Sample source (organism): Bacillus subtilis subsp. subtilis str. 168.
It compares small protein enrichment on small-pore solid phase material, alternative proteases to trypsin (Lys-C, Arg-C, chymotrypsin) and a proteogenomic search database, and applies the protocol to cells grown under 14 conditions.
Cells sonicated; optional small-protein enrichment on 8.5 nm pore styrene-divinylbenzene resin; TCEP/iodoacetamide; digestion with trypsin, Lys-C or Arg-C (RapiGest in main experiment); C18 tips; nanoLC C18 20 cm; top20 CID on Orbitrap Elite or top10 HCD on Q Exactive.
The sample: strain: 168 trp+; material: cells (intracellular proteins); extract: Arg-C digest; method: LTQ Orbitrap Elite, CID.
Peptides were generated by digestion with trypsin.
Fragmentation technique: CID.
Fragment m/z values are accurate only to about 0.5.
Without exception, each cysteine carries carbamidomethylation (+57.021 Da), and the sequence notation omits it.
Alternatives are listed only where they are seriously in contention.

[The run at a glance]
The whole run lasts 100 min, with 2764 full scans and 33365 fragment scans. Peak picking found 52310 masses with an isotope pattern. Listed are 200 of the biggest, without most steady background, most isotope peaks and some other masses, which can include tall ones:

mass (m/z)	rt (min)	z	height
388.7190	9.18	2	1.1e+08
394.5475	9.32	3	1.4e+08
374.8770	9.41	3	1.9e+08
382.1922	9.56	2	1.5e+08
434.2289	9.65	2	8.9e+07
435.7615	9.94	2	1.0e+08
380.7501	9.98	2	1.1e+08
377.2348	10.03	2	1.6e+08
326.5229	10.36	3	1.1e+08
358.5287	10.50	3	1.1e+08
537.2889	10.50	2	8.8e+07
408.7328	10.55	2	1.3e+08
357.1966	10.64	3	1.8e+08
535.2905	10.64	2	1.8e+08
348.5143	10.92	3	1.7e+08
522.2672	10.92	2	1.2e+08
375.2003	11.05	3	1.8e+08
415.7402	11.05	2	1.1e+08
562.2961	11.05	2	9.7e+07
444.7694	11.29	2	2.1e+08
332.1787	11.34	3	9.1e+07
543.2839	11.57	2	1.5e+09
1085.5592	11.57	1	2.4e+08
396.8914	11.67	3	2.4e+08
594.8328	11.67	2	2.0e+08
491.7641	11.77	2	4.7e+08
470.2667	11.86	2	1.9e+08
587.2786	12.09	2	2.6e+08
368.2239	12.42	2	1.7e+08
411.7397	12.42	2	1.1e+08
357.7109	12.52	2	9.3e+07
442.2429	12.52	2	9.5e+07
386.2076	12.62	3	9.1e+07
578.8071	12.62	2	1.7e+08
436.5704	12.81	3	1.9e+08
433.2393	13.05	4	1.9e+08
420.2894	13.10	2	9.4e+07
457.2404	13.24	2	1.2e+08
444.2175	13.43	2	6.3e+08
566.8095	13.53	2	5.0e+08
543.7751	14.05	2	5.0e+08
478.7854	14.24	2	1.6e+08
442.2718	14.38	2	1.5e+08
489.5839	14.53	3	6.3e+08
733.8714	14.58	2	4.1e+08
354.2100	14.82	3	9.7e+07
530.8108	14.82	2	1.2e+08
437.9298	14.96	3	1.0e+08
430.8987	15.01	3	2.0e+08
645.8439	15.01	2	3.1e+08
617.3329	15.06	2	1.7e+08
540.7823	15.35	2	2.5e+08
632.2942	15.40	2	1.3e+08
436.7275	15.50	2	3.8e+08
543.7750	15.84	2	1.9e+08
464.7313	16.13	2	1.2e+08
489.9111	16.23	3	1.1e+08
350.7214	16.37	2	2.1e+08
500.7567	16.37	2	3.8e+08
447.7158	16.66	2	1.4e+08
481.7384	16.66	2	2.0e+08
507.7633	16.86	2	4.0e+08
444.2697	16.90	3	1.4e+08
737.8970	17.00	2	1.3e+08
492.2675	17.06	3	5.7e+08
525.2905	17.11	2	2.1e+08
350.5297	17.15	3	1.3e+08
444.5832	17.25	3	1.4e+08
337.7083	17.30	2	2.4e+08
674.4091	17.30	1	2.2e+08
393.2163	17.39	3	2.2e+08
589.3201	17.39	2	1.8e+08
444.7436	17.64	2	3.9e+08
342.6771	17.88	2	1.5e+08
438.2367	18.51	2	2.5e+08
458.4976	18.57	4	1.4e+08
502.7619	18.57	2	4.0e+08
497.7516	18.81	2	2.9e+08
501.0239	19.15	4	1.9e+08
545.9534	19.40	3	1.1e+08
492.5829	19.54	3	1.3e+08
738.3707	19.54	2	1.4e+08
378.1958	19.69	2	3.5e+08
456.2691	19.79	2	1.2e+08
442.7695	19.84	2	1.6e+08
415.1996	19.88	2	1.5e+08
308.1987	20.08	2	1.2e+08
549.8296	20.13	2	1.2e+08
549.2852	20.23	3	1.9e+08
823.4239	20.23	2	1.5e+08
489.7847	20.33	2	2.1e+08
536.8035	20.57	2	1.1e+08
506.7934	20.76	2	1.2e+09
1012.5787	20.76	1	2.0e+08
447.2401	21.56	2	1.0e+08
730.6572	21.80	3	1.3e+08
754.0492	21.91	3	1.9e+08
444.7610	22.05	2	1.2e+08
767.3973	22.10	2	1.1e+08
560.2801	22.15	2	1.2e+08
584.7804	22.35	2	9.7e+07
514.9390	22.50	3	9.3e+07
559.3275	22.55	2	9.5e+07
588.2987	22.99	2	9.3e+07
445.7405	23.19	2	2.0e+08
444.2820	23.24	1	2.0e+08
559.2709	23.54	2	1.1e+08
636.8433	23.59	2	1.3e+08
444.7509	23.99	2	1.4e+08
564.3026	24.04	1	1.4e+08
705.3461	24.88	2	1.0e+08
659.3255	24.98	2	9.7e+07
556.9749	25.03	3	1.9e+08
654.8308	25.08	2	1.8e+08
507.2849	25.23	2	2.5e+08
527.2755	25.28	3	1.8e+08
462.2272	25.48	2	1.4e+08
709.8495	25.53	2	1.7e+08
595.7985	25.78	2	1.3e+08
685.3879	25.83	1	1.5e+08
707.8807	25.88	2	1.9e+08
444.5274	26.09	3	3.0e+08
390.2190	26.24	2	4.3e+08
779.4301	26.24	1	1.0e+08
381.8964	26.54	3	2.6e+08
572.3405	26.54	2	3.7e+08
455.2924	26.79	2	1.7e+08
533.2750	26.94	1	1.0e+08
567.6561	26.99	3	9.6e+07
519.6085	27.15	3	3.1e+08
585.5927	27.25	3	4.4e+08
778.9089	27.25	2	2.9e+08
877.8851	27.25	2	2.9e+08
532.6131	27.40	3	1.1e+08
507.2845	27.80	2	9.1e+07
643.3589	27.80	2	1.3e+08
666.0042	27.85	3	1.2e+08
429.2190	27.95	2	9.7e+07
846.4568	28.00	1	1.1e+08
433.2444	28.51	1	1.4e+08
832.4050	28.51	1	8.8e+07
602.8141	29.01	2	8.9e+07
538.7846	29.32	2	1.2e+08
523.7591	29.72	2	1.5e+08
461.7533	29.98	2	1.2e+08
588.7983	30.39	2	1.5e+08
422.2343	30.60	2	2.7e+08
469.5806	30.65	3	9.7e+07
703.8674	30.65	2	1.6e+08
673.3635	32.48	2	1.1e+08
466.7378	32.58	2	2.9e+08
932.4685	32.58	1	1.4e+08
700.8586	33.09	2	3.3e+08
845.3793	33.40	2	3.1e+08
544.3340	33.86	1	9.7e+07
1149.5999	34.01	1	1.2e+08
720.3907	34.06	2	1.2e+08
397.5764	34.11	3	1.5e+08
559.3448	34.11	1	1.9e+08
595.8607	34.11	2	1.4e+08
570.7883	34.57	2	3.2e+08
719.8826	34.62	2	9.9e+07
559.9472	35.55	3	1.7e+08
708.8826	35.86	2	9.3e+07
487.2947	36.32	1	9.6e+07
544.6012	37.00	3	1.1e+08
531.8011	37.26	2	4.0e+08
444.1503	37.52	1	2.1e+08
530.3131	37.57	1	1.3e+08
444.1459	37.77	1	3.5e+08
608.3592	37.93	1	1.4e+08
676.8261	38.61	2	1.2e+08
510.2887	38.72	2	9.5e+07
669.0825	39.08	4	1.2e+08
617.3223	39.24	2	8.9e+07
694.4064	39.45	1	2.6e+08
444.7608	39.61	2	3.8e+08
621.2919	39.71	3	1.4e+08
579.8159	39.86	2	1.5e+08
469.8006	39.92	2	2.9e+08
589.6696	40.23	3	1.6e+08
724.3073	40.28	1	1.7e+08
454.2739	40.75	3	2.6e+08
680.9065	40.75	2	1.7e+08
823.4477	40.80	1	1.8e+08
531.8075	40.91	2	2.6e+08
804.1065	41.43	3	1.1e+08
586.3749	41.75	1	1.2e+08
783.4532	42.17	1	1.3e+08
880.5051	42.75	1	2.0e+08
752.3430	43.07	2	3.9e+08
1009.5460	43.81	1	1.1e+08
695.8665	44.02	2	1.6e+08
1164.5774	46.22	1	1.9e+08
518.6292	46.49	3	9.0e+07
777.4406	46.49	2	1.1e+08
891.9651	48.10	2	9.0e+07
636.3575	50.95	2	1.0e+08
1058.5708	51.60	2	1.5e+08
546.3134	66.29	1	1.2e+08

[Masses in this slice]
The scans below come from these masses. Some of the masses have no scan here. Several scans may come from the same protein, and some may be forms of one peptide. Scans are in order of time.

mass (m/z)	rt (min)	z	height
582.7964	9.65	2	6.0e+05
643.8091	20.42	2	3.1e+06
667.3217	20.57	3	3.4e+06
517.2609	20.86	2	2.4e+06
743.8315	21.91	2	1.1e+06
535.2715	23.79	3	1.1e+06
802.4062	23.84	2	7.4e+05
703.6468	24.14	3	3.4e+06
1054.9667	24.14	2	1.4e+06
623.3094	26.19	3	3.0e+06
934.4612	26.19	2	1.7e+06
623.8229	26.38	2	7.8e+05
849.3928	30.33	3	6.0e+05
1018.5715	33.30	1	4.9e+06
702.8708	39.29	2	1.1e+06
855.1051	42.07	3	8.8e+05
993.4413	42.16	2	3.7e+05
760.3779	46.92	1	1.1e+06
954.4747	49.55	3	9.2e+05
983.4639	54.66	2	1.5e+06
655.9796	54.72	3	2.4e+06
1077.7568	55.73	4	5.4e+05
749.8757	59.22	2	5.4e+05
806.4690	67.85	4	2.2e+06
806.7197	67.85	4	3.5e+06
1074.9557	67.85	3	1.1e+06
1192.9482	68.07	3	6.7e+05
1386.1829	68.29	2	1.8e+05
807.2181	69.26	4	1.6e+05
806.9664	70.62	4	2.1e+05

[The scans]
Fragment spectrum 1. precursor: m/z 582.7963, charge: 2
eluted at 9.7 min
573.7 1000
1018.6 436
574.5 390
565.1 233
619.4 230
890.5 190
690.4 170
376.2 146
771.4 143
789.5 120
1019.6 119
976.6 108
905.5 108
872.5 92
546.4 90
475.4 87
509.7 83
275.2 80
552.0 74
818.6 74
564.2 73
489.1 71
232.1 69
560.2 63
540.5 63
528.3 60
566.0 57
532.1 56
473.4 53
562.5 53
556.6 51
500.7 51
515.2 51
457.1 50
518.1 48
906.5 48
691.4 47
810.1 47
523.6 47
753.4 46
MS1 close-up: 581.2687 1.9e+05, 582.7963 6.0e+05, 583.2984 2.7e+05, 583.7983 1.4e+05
Best hit: TSASQAGSVTKQ, probability 99%
Peaks accounted for:
- y2, 275.2
- y3, 376.2
- y5, 562.5
- y6, 619.4
- y8, 818.6
- y9, 905.5
- y10, 976.6
- y10++, 489.1
- b6, 546.4
- b9, 789.5
- b10, 890.5
- b11, 1018.6
- b6-H2O, 528.3
- b9-H2O, 771.4
- b10-H2O, 872.5
- a3, 232.1
- y4 or b5, 475.4
- b8 or y7, 690.4
- precursor-H2O++, 573.7
- y9 M+1, 906.5
- b11 M+1, 1019.6

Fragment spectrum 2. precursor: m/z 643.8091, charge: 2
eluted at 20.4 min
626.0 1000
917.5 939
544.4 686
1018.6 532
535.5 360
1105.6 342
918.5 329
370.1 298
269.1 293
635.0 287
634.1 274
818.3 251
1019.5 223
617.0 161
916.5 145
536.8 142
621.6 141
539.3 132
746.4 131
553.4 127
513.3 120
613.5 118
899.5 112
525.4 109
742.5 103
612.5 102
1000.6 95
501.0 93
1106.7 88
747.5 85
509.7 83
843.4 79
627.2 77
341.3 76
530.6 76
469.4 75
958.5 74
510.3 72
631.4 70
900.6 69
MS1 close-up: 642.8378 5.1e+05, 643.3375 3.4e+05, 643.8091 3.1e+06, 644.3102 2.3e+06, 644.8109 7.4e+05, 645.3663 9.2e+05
Best hit: KVTDTDGTVTSY, probability 99%
Peaks accounted for:
- y2, 269.1
- y3, 370.1
- y4, 469.4
- y7, 742.5
- y8, 843.4
- y9, 958.5
- b8, 818.3
- b9, 917.5
- b10, 1018.6
- b11, 1105.6
- b11++, 553.4
- b9-H2O, 899.5
- precursor-H2O++, 635.0
- b9-H2O M+1, 900.6
- b9 M+1, 918.5
- b10 M+1, 1019.5
- b11 M+1, 1106.7

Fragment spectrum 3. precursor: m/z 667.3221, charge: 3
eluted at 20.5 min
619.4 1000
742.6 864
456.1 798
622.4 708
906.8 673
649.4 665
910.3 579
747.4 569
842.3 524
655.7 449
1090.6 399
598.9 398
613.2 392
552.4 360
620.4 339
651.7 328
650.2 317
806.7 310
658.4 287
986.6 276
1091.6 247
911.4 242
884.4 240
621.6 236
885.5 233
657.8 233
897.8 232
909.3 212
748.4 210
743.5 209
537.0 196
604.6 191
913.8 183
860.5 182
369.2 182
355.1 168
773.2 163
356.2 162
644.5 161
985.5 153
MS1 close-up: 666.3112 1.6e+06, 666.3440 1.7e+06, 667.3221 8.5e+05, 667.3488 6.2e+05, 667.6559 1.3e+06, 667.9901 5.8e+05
Best hit: STEAKPVFTEYQYSGHR, probability 99%
Peaks accounted for:
- y3, 369.2
- y4, 456.1
- y5, 619.4
- y6, 747.4
- y7, 910.3
- y10++, 644.5
- y12++, 742.6
- y13++, 806.7
- y14++, 842.3
- y15++, 906.8
- b8, 860.5
- b10, 1090.6
- b13++, 773.2
- b16++, 913.8
- b10-H2O++, 537.0
- y5 M+1, 620.4
- y6 M+1, 748.4
- y7 M+1, 911.4
- b10 M+1, 1091.6

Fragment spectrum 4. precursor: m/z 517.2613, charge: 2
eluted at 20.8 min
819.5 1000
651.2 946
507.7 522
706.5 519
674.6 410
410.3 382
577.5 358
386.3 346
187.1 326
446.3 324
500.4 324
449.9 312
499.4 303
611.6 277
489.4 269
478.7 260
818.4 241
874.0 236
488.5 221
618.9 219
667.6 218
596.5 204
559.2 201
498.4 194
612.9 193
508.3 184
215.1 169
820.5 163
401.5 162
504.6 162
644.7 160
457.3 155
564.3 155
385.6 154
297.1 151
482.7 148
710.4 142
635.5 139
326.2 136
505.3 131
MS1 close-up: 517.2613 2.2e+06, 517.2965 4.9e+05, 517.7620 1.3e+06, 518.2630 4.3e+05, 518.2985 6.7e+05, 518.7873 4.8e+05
Best hit: TLLEGEESR, probability 55%; else anything else, probability 45%
Peaks accounted for:
- y5, 577.5
- y6, 706.5
- y7, 819.5
- y7++, 410.3
- b2, 215.1
- b4, 457.3
- a2, 187.1
- precursor-H2O++, 508.3
- y7 M+1, 820.5

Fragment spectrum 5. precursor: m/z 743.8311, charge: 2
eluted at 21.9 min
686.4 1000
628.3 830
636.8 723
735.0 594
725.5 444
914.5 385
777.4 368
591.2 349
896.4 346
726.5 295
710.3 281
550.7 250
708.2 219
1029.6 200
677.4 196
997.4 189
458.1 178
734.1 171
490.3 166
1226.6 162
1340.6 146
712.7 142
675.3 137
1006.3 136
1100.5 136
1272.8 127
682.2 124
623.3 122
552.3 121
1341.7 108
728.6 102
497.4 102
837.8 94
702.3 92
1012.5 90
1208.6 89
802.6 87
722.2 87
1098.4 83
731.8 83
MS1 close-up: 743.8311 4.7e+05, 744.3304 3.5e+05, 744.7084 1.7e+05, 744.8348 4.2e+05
Best hit: DVGDADHWTTQNK, probability 99%
Peaks accounted for:
- y4, 490.3
- y5, 591.2
- y6, 777.4
- y7, 914.5
- y8, 1029.6
- y9, 1100.5
- y9++, 550.7
- y11++, 636.8
- y12++, 686.4
- b7, 710.3
- b8, 896.4
- b9, 997.4
- b10, 1098.4
- b11, 1226.6
- b12, 1340.6
- b11-H2O, 1208.6
- b5 or y7++, 458.1
- precursor-H2O++, 735.0
- b12 M+1, 1341.7

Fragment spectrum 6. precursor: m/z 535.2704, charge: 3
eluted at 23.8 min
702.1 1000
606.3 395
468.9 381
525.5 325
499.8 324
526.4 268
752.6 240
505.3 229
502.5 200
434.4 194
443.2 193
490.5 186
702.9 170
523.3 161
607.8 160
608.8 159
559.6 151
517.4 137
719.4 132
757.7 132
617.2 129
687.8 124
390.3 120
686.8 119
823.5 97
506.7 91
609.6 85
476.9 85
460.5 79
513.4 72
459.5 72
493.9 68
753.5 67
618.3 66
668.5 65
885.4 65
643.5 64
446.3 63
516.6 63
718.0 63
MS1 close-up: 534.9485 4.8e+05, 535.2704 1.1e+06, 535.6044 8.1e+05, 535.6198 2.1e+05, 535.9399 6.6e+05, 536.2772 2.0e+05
Best hit: NDKNQLTAITDASGR, probability 99%
Peaks accounted for:
- y4, 390.3
- y5, 505.3
- y6, 606.3
- y7, 719.4
- y9++, 446.3
- y13++, 687.8
- b8, 885.4
- b8++, 443.2
- b9++, 499.8
- b11++, 607.8
- b12++, 643.5
- b13++, 686.8
- y10-H2O++, 493.9
- b8-H2O++, 434.4

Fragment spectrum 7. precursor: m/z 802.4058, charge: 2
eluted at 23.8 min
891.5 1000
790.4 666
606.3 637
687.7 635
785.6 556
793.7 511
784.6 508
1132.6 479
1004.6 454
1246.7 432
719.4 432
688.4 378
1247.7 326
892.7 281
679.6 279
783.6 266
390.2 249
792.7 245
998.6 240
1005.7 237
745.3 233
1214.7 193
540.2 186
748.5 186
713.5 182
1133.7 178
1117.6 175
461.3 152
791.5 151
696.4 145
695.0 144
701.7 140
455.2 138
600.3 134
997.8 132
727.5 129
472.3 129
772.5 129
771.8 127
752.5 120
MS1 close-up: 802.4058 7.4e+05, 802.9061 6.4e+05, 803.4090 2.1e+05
The same neutral mass as scan 6, in a different charge state and at about the same time. Recurring here: scan 6's y4, y6, y7 and y13++.
Best hit: NDKNQLTAITDASGR, probability 99%
Peaks accounted for:
- y4, 390.2
- y6, 606.3
- y7, 719.4
- y8, 790.4
- y9, 891.5
- y10, 1004.6
- y11, 1132.6
- y12, 1246.7
- y13++, 687.7
- b4, 472.3
- b5, 600.3
- b6, 713.5
- b9, 998.6
- b11, 1214.7
- y8-H2O, 772.5
- b4-NH3, 455.2
- b6-NH3, 696.4
- precursor-H2O++, 793.7
- y8 M+1, 791.5
- y10 M+1, 1005.7
- y11 M+1, 1133.7
- y12 M+1, 1247.7

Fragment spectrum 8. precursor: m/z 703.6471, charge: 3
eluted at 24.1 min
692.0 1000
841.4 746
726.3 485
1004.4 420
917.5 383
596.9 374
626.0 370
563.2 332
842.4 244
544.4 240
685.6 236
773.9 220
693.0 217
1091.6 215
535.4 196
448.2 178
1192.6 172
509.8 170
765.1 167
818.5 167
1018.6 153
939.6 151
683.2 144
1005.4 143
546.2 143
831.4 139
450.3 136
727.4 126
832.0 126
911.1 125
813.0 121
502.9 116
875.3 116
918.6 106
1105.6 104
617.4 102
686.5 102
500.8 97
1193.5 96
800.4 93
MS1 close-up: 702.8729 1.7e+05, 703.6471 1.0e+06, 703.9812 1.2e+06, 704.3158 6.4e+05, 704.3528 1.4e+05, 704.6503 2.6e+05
Compared with scan 2, the neutral mass is about 822.32 Da heavier. Shared peaks include that scan's b8, b9, b10 and b11. Shifted by that mass: scan 2's y2 to 1091.6 (y9 here), y3 to 1192.6 (y10 here).
Best hit: KVTDTDGTVTSYDYDSEGR, probability 99%
Peaks accounted for:
- y4, 448.2
- y5, 563.2
- y6, 726.3
- y7, 841.4
- y8, 1004.4
- y8++, 502.9
- y9, 1091.6
- y10, 1192.6
- y10++, 596.9
- b8, 818.5
- b9, 917.5
- b10, 1018.6
- b10++, 509.8
- b11, 1105.6
- b15++, 831.4
- b17++, 939.6
- b8-H2O, 800.4
- b9-H2O++, 450.3
- b10-H2O++, 500.8
- b11-H2O++, 544.4
- b12-H2O++, 626.0
- b14-H2O++, 765.1
- y9++ or y5-NH3, 546.2
- b14++ or y14-H2O++, 773.9
- y6 M+1, 727.4
- y7 M+1, 842.4
- b9 M+1, 918.6
- y8 M+1, 1005.4
- y10 M+1, 1193.5

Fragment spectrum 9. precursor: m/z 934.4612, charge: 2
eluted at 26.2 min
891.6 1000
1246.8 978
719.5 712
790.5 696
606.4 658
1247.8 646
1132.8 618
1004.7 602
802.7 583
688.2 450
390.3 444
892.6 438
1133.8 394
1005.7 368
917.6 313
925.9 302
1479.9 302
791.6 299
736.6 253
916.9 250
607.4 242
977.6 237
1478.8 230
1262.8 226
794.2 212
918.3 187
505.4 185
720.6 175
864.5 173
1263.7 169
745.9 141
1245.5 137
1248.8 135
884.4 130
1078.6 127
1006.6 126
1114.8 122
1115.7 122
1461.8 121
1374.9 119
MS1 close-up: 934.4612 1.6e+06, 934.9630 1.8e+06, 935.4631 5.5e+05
Relative to scan 7, this peptide measures about 264.11 Da heavier. Shared peaks include that scan's y6, y7, y8, y9, y10, y11, y12 and y13++. Moved by the same mass: scan 7's b5 to 864.5 (b7 here), b6 to 977.6 (b8 here), b9 to 1262.8 (b11 here), b11 to 1478.8 (b13 here).
Best hit: TYNDKNQLTAITDASGR, probability 99%
Peaks accounted for:
- y4, 390.3
- y5, 505.4
- y6, 606.4
- y7, 719.5
- y8, 790.5
- y9, 891.6
- y10, 1004.7
- y11, 1132.8
- y12, 1246.8
- y13, 1374.9
- y13++, 688.2
- y14++, 745.9
- y15++, 802.7
- y16++, 884.4
- b7, 864.5
- b8, 977.6
- b9, 1078.6
- b11, 1262.8
- b13, 1478.8
- y11-H2O, 1114.8
- b13-NH3, 1461.8
- b6 or y14-H2O++, 736.6
- precursor-H2O++, 925.9
- y6 M+1, 607.4
- y7 M+1, 720.6
- y8 M+1, 791.6
- y9 M+1, 892.6
- y10 M+1, 1005.7
- y11 M+1, 1133.8
- y12 M+1, 1247.8
- b11 M+1, 1263.7

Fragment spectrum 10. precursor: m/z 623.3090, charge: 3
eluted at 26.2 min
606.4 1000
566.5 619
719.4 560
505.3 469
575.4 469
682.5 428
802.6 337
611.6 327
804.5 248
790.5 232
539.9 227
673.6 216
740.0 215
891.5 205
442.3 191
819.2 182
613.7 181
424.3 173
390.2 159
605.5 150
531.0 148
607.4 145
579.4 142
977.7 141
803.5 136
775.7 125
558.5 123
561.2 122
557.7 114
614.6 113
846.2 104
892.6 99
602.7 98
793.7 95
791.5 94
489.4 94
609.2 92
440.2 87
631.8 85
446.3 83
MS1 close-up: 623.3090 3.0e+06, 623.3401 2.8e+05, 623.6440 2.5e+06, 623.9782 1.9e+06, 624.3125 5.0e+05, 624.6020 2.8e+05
Same neutral mass as scan 9, at another charge and at about the same time. The peaks in common include scan 9's b8, y4, y5, y6, y7, y8, y9 and y15++.
Best hit: TYNDKNQLTAITDASGR, probability 99%
Peaks accounted for:
- y4, 390.2
- y5, 505.3
- y6, 606.4
- y7, 719.4
- y8, 790.5
- y9, 891.5
- y9++, 446.3
- y15++, 802.6
- b8, 977.7
- b8++, 489.4
- b9++, 539.9
- b10++, 575.4
- b11++, 631.8
- b12++, 682.5
- b13++, 740.0
- b14++, 775.7
- b15++, 819.2
- b9-H2O++, 531.0
- b12-H2O++, 673.6
- b10-H2O++ or y11++, 566.5
- y6 M+1, 607.4
- y8 M+1, 791.5
- y9 M+1, 892.6

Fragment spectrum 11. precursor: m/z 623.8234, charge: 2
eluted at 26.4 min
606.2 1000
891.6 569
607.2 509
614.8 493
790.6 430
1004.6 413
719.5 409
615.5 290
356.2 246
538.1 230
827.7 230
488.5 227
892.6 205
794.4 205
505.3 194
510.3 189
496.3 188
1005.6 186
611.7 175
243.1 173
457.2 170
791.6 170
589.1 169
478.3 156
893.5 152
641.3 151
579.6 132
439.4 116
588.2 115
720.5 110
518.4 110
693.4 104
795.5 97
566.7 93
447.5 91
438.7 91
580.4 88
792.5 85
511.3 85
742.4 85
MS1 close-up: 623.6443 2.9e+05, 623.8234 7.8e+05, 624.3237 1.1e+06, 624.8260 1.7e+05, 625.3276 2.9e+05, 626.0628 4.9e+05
Relative to scan 6, the neutral mass is about 357.16 Da lighter. The peaks in common include that scan's y5, y6 and y7.
Best hit: NQLTAITDASGR, probability 99%
Peaks accounted for:
- y5, 505.3
- y6, 606.2
- y7, 719.5
- y8, 790.6
- y9, 891.6
- y10, 1004.6
- b2, 243.1
- b3, 356.2
- b4, 457.2
- b6, 641.3
- b7, 742.4
- b4-H2O, 439.4
- b5-H2O, 510.3
- precursor-H2O++, 614.8
- y6 M+1, 607.2
- y7 M+1, 720.5
- y8 M+1, 791.6
- y9 M+1, 892.6
- y10 M+1, 1005.6

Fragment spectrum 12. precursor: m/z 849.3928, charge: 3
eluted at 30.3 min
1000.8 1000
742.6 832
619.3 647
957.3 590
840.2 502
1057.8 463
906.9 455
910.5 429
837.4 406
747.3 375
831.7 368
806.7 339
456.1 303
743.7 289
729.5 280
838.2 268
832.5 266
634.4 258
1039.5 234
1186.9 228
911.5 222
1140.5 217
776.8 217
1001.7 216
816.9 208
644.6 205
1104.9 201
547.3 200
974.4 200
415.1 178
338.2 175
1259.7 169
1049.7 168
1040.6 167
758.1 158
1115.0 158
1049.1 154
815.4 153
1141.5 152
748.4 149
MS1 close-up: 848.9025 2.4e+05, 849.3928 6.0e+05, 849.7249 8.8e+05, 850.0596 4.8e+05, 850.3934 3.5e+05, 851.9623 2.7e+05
Relative to scan 3, this peptide measures about 546.21 Da heavier. Recurring here: that scan's y4, y5, y6, y7, y10++, y12++, y13++ and y15++. Shifted by that mass, divided by the ion's charge: that scan's b16++ to 1186.9 (b21++ here).
Best hit: (-17.03)-QYSANSTEAKPVFTEYQYSGHR, probability 99%
Peaks accounted for:
- y4, 456.1
- y5, 619.3
- y6, 747.3
- y7, 910.5
- y8, 1039.5
- y9, 1140.5
- y10++, 644.6
- y12++, 742.6
- y13++, 806.7
- y15++, 906.9
- y16++, 957.3
- y17++, 1000.8
- y18++, 1057.8
- b5, 547.3
- b6, 634.4
- b12, 1259.7
- b21++, 1186.9
- b4-H2O, 415.1
- y6-H2O or y19+++, 729.5
- y6 M+1, 748.4
- y7 M+1, 911.5
- y8 M+1, 1040.6
- y9 M+1, 1141.5

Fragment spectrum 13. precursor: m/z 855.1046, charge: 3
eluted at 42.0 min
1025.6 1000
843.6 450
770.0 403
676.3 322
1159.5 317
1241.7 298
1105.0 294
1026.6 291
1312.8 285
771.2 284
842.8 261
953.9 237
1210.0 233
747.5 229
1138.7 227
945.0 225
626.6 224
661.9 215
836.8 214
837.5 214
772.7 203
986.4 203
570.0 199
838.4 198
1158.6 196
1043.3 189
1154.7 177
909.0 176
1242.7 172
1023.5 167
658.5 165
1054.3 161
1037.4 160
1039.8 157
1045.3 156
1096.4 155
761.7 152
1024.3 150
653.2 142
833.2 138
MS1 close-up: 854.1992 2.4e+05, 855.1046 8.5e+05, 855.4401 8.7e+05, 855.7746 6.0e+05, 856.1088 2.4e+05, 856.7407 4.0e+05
Best hit: LVKTTDPLGNVLASEYDANSNLTK, probability 90%
Peaks accounted for:
- y6, 676.3
- y7, 747.5
- y9, 1025.6
- y10, 1154.7
- y11, 1241.7
- y12, 1312.8
- b6, 658.5
- b10, 1039.8
- b11, 1138.7
- b11++, 570.0
- b12++, 626.6
- b13++, 661.9
- b15++, 770.0
- b17++, 909.0
- b20++, 1045.3
- b22++, 1158.6
- b13-H2O++, 653.2
- y9 M+1, 1026.6
- y11 M+1, 1242.7

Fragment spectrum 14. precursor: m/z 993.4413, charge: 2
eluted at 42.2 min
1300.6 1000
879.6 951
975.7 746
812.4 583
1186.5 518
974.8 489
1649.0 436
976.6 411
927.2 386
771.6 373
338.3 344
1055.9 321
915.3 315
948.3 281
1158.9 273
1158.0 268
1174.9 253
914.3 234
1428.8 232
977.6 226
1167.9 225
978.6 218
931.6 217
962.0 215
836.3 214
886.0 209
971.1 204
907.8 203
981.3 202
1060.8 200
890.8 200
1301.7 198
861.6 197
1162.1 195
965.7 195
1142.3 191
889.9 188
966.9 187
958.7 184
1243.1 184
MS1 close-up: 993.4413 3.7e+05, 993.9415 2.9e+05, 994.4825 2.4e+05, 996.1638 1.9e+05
Best hit: LDSELKNMQDMVEDYR, probability 99%
Peaks accounted for:
- y2, 338.3
- y6, 812.4
- y7, 927.2
- y8, 1055.9
- y9, 1186.5
- y10, 1300.6
- y11, 1428.8
- y12++, 771.6
- y13++, 836.3
- y14++, 879.6
- b8, 931.6
- b10, 1174.9
- b14, 1649.0
- y10 M+1, 1301.7

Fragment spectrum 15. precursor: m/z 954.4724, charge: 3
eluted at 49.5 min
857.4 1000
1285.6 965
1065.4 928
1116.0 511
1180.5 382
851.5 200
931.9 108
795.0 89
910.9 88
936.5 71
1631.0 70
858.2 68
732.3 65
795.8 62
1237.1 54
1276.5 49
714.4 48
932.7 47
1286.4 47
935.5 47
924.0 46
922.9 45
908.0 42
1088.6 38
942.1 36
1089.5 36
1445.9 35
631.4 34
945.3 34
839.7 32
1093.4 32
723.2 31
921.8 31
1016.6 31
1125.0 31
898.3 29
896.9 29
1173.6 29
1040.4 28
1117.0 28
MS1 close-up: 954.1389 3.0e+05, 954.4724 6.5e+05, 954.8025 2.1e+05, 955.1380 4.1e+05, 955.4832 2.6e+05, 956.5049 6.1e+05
Best hit: MCPIETPEGPNIGLINSLSSYAKVN(+0.98)R, probability 40%; else MCPIETPEGPNIGLIN(+0.98)SLSSYAKVNR, probability 20%; else MCPIETPEGPN(+0.98)IGLINSLSSYAKVNR, probability 15%; else anything else, probability 25%
Peaks accounted for, assuming the first:
- y17++, 924.0
- y20++, 1065.4
- y21++, 1116.0
- y22++, 1180.5
- y24++, 1285.6
- y24+++, 857.4
- y25+++, 910.9
- b5, 631.4
- b6, 732.3
- y24-H2O+++, 851.5
- b6-H2O, 714.4

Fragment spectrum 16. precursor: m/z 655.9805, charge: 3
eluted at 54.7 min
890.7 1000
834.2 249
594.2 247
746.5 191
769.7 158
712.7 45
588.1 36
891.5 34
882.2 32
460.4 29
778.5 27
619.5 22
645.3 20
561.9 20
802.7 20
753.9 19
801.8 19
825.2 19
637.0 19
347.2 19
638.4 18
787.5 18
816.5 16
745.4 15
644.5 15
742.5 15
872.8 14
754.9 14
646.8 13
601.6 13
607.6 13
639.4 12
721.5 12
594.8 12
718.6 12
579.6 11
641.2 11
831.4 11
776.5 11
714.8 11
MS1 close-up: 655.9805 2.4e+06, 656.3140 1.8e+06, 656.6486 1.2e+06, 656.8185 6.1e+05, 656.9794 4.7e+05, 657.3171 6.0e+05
Best hit: SVLENWDSWKNFLGDR, probability 99%
Peaks accounted for:
- y4, 460.4
- y10++, 619.5
- y11++, 712.7
- y12++, 769.7
- y13++, 834.2
- y14++, 890.7
- y14+++, 594.2

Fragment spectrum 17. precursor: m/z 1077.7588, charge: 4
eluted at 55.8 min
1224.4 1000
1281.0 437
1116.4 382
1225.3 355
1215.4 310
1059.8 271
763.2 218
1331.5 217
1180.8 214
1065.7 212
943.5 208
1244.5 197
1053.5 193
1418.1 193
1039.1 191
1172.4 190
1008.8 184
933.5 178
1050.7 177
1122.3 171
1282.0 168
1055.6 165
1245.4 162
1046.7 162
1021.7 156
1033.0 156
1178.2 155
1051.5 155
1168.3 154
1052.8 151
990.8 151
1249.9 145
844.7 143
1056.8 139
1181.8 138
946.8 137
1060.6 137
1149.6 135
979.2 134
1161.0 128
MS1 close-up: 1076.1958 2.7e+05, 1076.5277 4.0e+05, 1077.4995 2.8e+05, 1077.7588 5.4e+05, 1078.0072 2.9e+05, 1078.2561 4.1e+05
Best hit: DSKIEWALGLMNDGDTISENTTN(+0.98)LYGDGTYGDTKTVVVGR picked at isotope +1, probability 35%; else DSKIEWALGLMN(+0.98)DGDTISENTTNLYGDGTYGDTKTVVVGR picked at isotope +1, probability 20%; else DSKIEWALGLMN(+0.98)DGDTISENTTN(+0.98)LYGDGTYGDTKTVVVGR, probability 10%; else DSKIEWALGLMN(+0.98)DGDTISEN(+0.98)TTNLYGDGTYGDTKTVVVGR, probability 10%; else anything else, probability 25%
Peaks accounted for, assuming the first:
- y16++, 844.7
- y20++, 1059.8
- y21++, 1116.4
- y23++, 1224.4
- y24++, 1281.0
- y27++, 1418.1
- y30+++, 1065.7
- b8, 943.5
- b11, 1244.5
- b11 M+1, 1245.4

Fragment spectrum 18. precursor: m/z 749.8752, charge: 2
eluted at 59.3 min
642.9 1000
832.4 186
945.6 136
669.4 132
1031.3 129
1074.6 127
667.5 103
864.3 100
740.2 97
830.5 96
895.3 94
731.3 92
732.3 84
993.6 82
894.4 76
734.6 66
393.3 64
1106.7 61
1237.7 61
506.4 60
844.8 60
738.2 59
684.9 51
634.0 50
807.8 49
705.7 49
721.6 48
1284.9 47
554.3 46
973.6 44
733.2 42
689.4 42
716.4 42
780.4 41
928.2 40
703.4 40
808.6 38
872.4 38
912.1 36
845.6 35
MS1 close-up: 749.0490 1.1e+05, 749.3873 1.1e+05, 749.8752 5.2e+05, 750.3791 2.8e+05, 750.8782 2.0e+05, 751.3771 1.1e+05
Best hit: VDPIQ(+0.98)LYYLMSR, probability 99%
Peaks accounted for:
- y3, 393.3
- y4, 506.4
- y5, 669.4
- y6, 832.4
- y7, 945.6
- y8, 1074.6
- y10++, 642.9
- b5, 554.3
- b6, 667.5
- b7, 830.5
- b8, 993.6
- b9, 1106.7
- b10, 1237.7

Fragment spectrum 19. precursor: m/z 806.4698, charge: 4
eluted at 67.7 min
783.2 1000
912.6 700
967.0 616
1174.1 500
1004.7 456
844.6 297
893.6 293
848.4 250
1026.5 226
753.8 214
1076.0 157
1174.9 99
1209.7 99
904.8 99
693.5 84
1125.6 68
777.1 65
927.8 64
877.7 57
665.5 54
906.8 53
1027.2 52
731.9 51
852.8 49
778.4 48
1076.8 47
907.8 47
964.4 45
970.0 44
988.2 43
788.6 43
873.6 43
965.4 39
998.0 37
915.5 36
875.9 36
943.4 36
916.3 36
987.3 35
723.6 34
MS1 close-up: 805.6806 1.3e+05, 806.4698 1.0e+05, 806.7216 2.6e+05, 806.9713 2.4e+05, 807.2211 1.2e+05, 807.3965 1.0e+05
Best hit: LVIYGFLAPVVNELPIEGVKKQLVSVIER, probability 99%
Peaks accounted for:
- y15++, 848.4
- y16++, 904.8
- y18++, 1026.5
- y19++, 1076.0
- y21++, 1174.1
- y21+++, 783.2
- y22++, 1209.7
- y23+++, 844.6
- y24+++, 893.6
- y25+++, 912.6
- y26+++, 967.0
- y27+++, 1004.7
- b6, 693.5
- b8, 877.7

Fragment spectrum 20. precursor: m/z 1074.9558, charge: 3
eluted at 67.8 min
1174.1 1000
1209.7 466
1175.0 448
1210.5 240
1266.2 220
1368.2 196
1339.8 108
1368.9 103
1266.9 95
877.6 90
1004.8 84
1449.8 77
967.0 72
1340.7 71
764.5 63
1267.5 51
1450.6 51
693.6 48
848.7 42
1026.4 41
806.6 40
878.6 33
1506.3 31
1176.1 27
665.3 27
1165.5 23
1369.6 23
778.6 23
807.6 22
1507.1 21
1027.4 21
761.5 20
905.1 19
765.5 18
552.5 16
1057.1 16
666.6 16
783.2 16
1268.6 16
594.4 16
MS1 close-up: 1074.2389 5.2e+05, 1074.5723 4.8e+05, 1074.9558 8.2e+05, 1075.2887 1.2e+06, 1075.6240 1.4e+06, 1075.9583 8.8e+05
The same neutral mass as scan 19, in a different charge state and at about the same time. Shared peaks include scan 19's b6, b8, y18++, y21++, y22++ and y26+++.
Best hit: LVIYGFLAPVVNELPIEGVKKQLVSVIER, probability 90%
Peaks accounted for:
- y18++, 1026.4
- y21++, 1174.1
- y22++, 1209.7
- y23++, 1266.2
- y25++, 1368.2
- y26++, 1449.8
- y26+++, 967.0
- y27++, 1506.3
- b6, 693.6
- b7, 806.6
- b8, 877.6
- a7, 778.6
- b7 M+1, 807.6
- b8 M+1, 878.6

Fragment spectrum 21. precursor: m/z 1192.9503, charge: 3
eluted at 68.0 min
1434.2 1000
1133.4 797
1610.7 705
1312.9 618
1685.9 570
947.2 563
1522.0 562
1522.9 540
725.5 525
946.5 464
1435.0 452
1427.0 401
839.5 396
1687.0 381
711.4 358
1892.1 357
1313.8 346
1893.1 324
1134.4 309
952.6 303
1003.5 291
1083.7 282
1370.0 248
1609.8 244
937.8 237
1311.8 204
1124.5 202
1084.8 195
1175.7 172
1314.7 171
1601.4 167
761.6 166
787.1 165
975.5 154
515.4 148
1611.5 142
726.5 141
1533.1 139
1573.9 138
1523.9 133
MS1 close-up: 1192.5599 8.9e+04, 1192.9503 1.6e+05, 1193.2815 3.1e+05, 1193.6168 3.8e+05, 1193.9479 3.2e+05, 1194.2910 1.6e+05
Best hit: GVISKILPEEDMPYLPDGTPIDIMLNPLGVPSR, probability 90%
Peaks accounted for:
- y5, 515.4
- y7, 725.5
- y8, 839.5
- y9, 952.6
- y10, 1083.7
- y12, 1311.8
- y14, 1522.0
- y14++, 761.6
- y18, 1892.1
- y18++, 946.5
- y19++, 1003.5
- y21++, 1133.4
- y26++, 1434.2
- y29++, 1610.7
- b7, 711.4
- b14++, 787.1
- b15, 1685.9
- b25++, 1370.0
- b26++, 1427.0
- b30++, 1609.8
- b12 or b24++, 1312.9
- y7 M+1, 726.5
- y14 M+1, 1522.9
- b15 M+1, 1687.0
- y18 M+1, 1893.1

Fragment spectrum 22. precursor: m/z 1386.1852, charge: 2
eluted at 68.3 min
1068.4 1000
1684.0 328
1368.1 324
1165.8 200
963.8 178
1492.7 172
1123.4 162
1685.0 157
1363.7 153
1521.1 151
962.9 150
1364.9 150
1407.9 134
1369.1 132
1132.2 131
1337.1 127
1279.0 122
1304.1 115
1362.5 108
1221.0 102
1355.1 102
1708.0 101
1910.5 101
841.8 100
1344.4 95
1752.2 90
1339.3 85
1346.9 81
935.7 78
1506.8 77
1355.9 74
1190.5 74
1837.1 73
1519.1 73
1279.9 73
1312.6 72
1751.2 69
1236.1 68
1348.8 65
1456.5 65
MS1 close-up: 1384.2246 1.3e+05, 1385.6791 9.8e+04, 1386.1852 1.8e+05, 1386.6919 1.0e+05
Best hit: ADGTYQPPTGVYLELTETADQFILK picked at isotope +1, probability 90%
Peaks accounted for:
- y8, 935.7
- y10, 1165.8
- y11, 1279.0
- y12, 1407.9
- y13, 1521.1
- y14, 1684.0
- y19++, 1068.4
- y20++, 1132.2
- b13, 1363.7
- b14, 1492.7
- y20-H2O++, 1123.4
- b13-NH3, 1346.9
- y11 M+1, 1279.9
- b13 M+1, 1364.9
- y14 M+1, 1685.0

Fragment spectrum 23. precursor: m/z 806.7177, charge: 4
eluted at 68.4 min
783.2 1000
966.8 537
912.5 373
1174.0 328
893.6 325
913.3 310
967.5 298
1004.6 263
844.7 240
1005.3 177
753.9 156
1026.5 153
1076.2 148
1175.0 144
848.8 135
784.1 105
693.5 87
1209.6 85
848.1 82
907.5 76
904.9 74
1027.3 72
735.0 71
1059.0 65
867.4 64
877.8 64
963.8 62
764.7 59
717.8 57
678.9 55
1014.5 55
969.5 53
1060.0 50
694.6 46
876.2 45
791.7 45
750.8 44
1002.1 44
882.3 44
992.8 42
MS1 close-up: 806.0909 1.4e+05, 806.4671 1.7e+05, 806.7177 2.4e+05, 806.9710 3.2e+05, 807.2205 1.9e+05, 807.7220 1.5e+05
Relative to scan 19, this peptide measures about 0.99 Da heavier. Shared peaks include scan 19's y19++, y21++, y21+++, y22++, y23+++, y24+++, y25+++ and y26+++.
Best hit: LVIYGFLAPVVNELPIEGVKKQ(+0.98)LVSVIER, probability 75%; else LVIYGFLAPVVN(+0.98)ELPIEGVKKQLVSVIER, probability 5%; else anything else, probability 20%
Peaks accounted for, assuming the first:
- y15++, 848.8
- y18++, 1026.5
- y19++, 1076.2
- y21++, 1174.0
- y21+++, 783.2
- y22++, 1209.6
- y23+++, 844.7
- y24+++, 893.6
- y25+++, 912.5
- y26+++, 966.8
- b6, 693.5
- b6 M+1, 694.6

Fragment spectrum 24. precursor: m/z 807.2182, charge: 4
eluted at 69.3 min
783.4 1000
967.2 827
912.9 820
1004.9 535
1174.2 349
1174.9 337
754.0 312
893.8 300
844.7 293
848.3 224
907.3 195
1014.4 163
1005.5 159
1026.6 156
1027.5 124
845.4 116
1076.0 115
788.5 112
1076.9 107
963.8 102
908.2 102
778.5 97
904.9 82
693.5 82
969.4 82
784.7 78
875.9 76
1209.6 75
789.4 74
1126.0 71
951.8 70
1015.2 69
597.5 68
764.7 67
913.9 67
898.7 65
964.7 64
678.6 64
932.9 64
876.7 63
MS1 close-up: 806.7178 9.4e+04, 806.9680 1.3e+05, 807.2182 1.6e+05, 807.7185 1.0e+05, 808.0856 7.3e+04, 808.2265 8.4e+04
Best hit: LVIYGFLAPVVN(+0.98)ELPIEGVKKQLVSVIER picked at isotope +2, probability 45%; else LVIYGFLAPVVNELPIEGVKKQ(+0.98)LVSVIER picked at isotope +2, probability 30%; else anything else, probability 25%
Peaks accounted for, assuming the first:
- y15++, 848.3
- y16++, 904.9
- y17++, 969.4
- y18++, 1026.6
- y19++, 1076.0
- y20++, 1126.0
- y21++, 1174.2
- y21+++, 783.4
- y22++, 1209.6
- y23+++, 844.7
- y24+++, 893.8
- y25+++, 912.9
- y26+++, 967.2
- y27+++, 1004.9
- b6, 693.5
- b18++, 963.8
- b7-H2O, 788.5
- a7, 778.5
- b7-H2O M+1, 789.4

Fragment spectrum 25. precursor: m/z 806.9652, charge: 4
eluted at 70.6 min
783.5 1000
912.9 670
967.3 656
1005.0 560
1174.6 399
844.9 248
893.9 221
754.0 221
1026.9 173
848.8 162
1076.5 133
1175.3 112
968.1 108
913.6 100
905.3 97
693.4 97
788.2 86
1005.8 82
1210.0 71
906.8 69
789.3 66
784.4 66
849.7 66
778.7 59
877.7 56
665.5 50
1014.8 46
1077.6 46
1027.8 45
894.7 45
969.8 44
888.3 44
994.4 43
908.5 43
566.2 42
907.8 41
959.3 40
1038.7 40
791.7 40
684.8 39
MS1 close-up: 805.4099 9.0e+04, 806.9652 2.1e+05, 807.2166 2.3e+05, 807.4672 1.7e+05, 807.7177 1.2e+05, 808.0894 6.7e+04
Relative to scan 19, this peptide measures about 1.98 Da heavier. Recurring here: scan 19's y18++, y21++, y21+++, y23+++, y24+++, y25+++, y26+++ and y27+++.
Best hit: LVIYGFLAPVVN(+0.98)ELPIEGVKKQ(+0.98)LVSVIER, probability 65%; else LVIYGFLAPVVNELPIEGVKKQ(+0.98)LVSVIER picked at isotope +1, probability 5%; else anything else, probability 30%
Peaks accounted for, assuming the first:
- y15++, 848.8
- y16++, 905.3
- y17++, 969.8
- y18++, 1026.9
- y19++, 1076.5
- y21++, 1174.6
- y21+++, 783.5
- y23+++, 844.9
- y24+++, 893.9
- y25+++, 912.9
- y26+++, 967.3
- y27+++, 1005.0
- b6, 693.4
- b8, 877.7

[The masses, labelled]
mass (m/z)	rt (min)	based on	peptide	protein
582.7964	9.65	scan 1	TSASQAGSVTKQ	wapA
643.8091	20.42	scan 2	KVTDTDGTVTSY	wapA
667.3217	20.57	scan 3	STEAKPVFTEYQYSGHR	wapA
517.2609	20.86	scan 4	TLLEGEESR (uncertain)	KRT1 of Homo sapiens (or a close relative), a contaminant, if the peptide is right
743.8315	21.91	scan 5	DVGDADHWTTQNK	wapA
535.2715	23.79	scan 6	NDKNQLTAITDASGR	wapA
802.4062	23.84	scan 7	NDKNQLTAITDASGR	wapA
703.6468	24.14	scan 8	KVTDTDGTVTSYDYDSEGR	wapA
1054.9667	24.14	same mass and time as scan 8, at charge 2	KVTDTDGTVTSYDYDSEGR	wapA
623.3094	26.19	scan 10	TYNDKNQLTAITDASGR	wapA
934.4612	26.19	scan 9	TYNDKNQLTAITDASGR	wapA
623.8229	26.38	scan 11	NQLTAITDASGR	wapA
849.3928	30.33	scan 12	(-17.03)-QYSANSTEAKPVFTEYQYSGHR	wapA
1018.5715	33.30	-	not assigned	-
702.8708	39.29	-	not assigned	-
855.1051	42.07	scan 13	LVKTTDPLGNVLASEYDANSNLTK	wapA
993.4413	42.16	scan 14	LDSELKNMQDMVEDYR	KRT1 of Homo sapiens (or a close relative), a contaminant
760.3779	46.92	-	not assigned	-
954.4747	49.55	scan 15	MCPIETPEGPNIGLINSLSSYAKVN(+0.98)R (only a guess)	rpoB, if the peptide is right
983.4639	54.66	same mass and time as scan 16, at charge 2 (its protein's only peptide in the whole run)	SVLENWDSWKNFLGDR	ymfJ (rests on one peptide)
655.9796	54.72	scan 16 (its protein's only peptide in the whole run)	SVLENWDSWKNFLGDR	ymfJ (rests on one peptide)
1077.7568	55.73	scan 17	DSKIEWALGLMNDGDTISENTTN(+0.98)LYGDGTYGDTKTVVVGR picked at isotope +1 (only a guess)	sufD, if the peptide is right
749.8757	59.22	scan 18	VDPIQ(+0.98)LYYLMSR	sufD
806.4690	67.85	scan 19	LVIYGFLAPVVNELPIEGVKKQLVSVIER	sufD
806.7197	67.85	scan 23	LVIYGFLAPVVNELPIEGVKKQ(+0.98)LVSVIER (uncertain)	sufD, if the peptide is right
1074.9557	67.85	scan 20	LVIYGFLAPVVNELPIEGVKKQLVSVIER	sufD
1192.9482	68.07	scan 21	GVISKILPEEDMPYLPDGTPIDIMLNPLGVPSR	rpoB
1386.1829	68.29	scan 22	ADGTYQPPTGVYLELTETADQFILK picked at isotope +1	wapA
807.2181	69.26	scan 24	LVIYGFLAPVVN(+0.98)ELPIEGVKKQLVSVIER picked at isotope +2 (only a guess)	sufD, if the peptide is right
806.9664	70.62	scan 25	LVIYGFLAPVVN(+0.98)ELPIEGVKKQ(+0.98)LVSVIER (uncertain)	sufD, if the peptide is right

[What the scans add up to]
- Scans 1, 2, 3, 5, 6, 7, 8, 9, 10, 11, 12, 13 and 22: 11 peptides of tRNA nuclease WapA (wapA, Q07833). These scans cover residues 799-811, 977-1001, 1031-1047, 1081-1099, 1103-1124, 1494-1505 and 1707-1730 of its 2334 residues.
- Scans 18, 19 and 20: 2 peptides of Iron-sulfur cluster assembly protein SufD (sufD, O32165). These scans cover residues 385-396 and 406-434 of its 437 residues. Scans 17, 23, 24 and 25 may belong here too.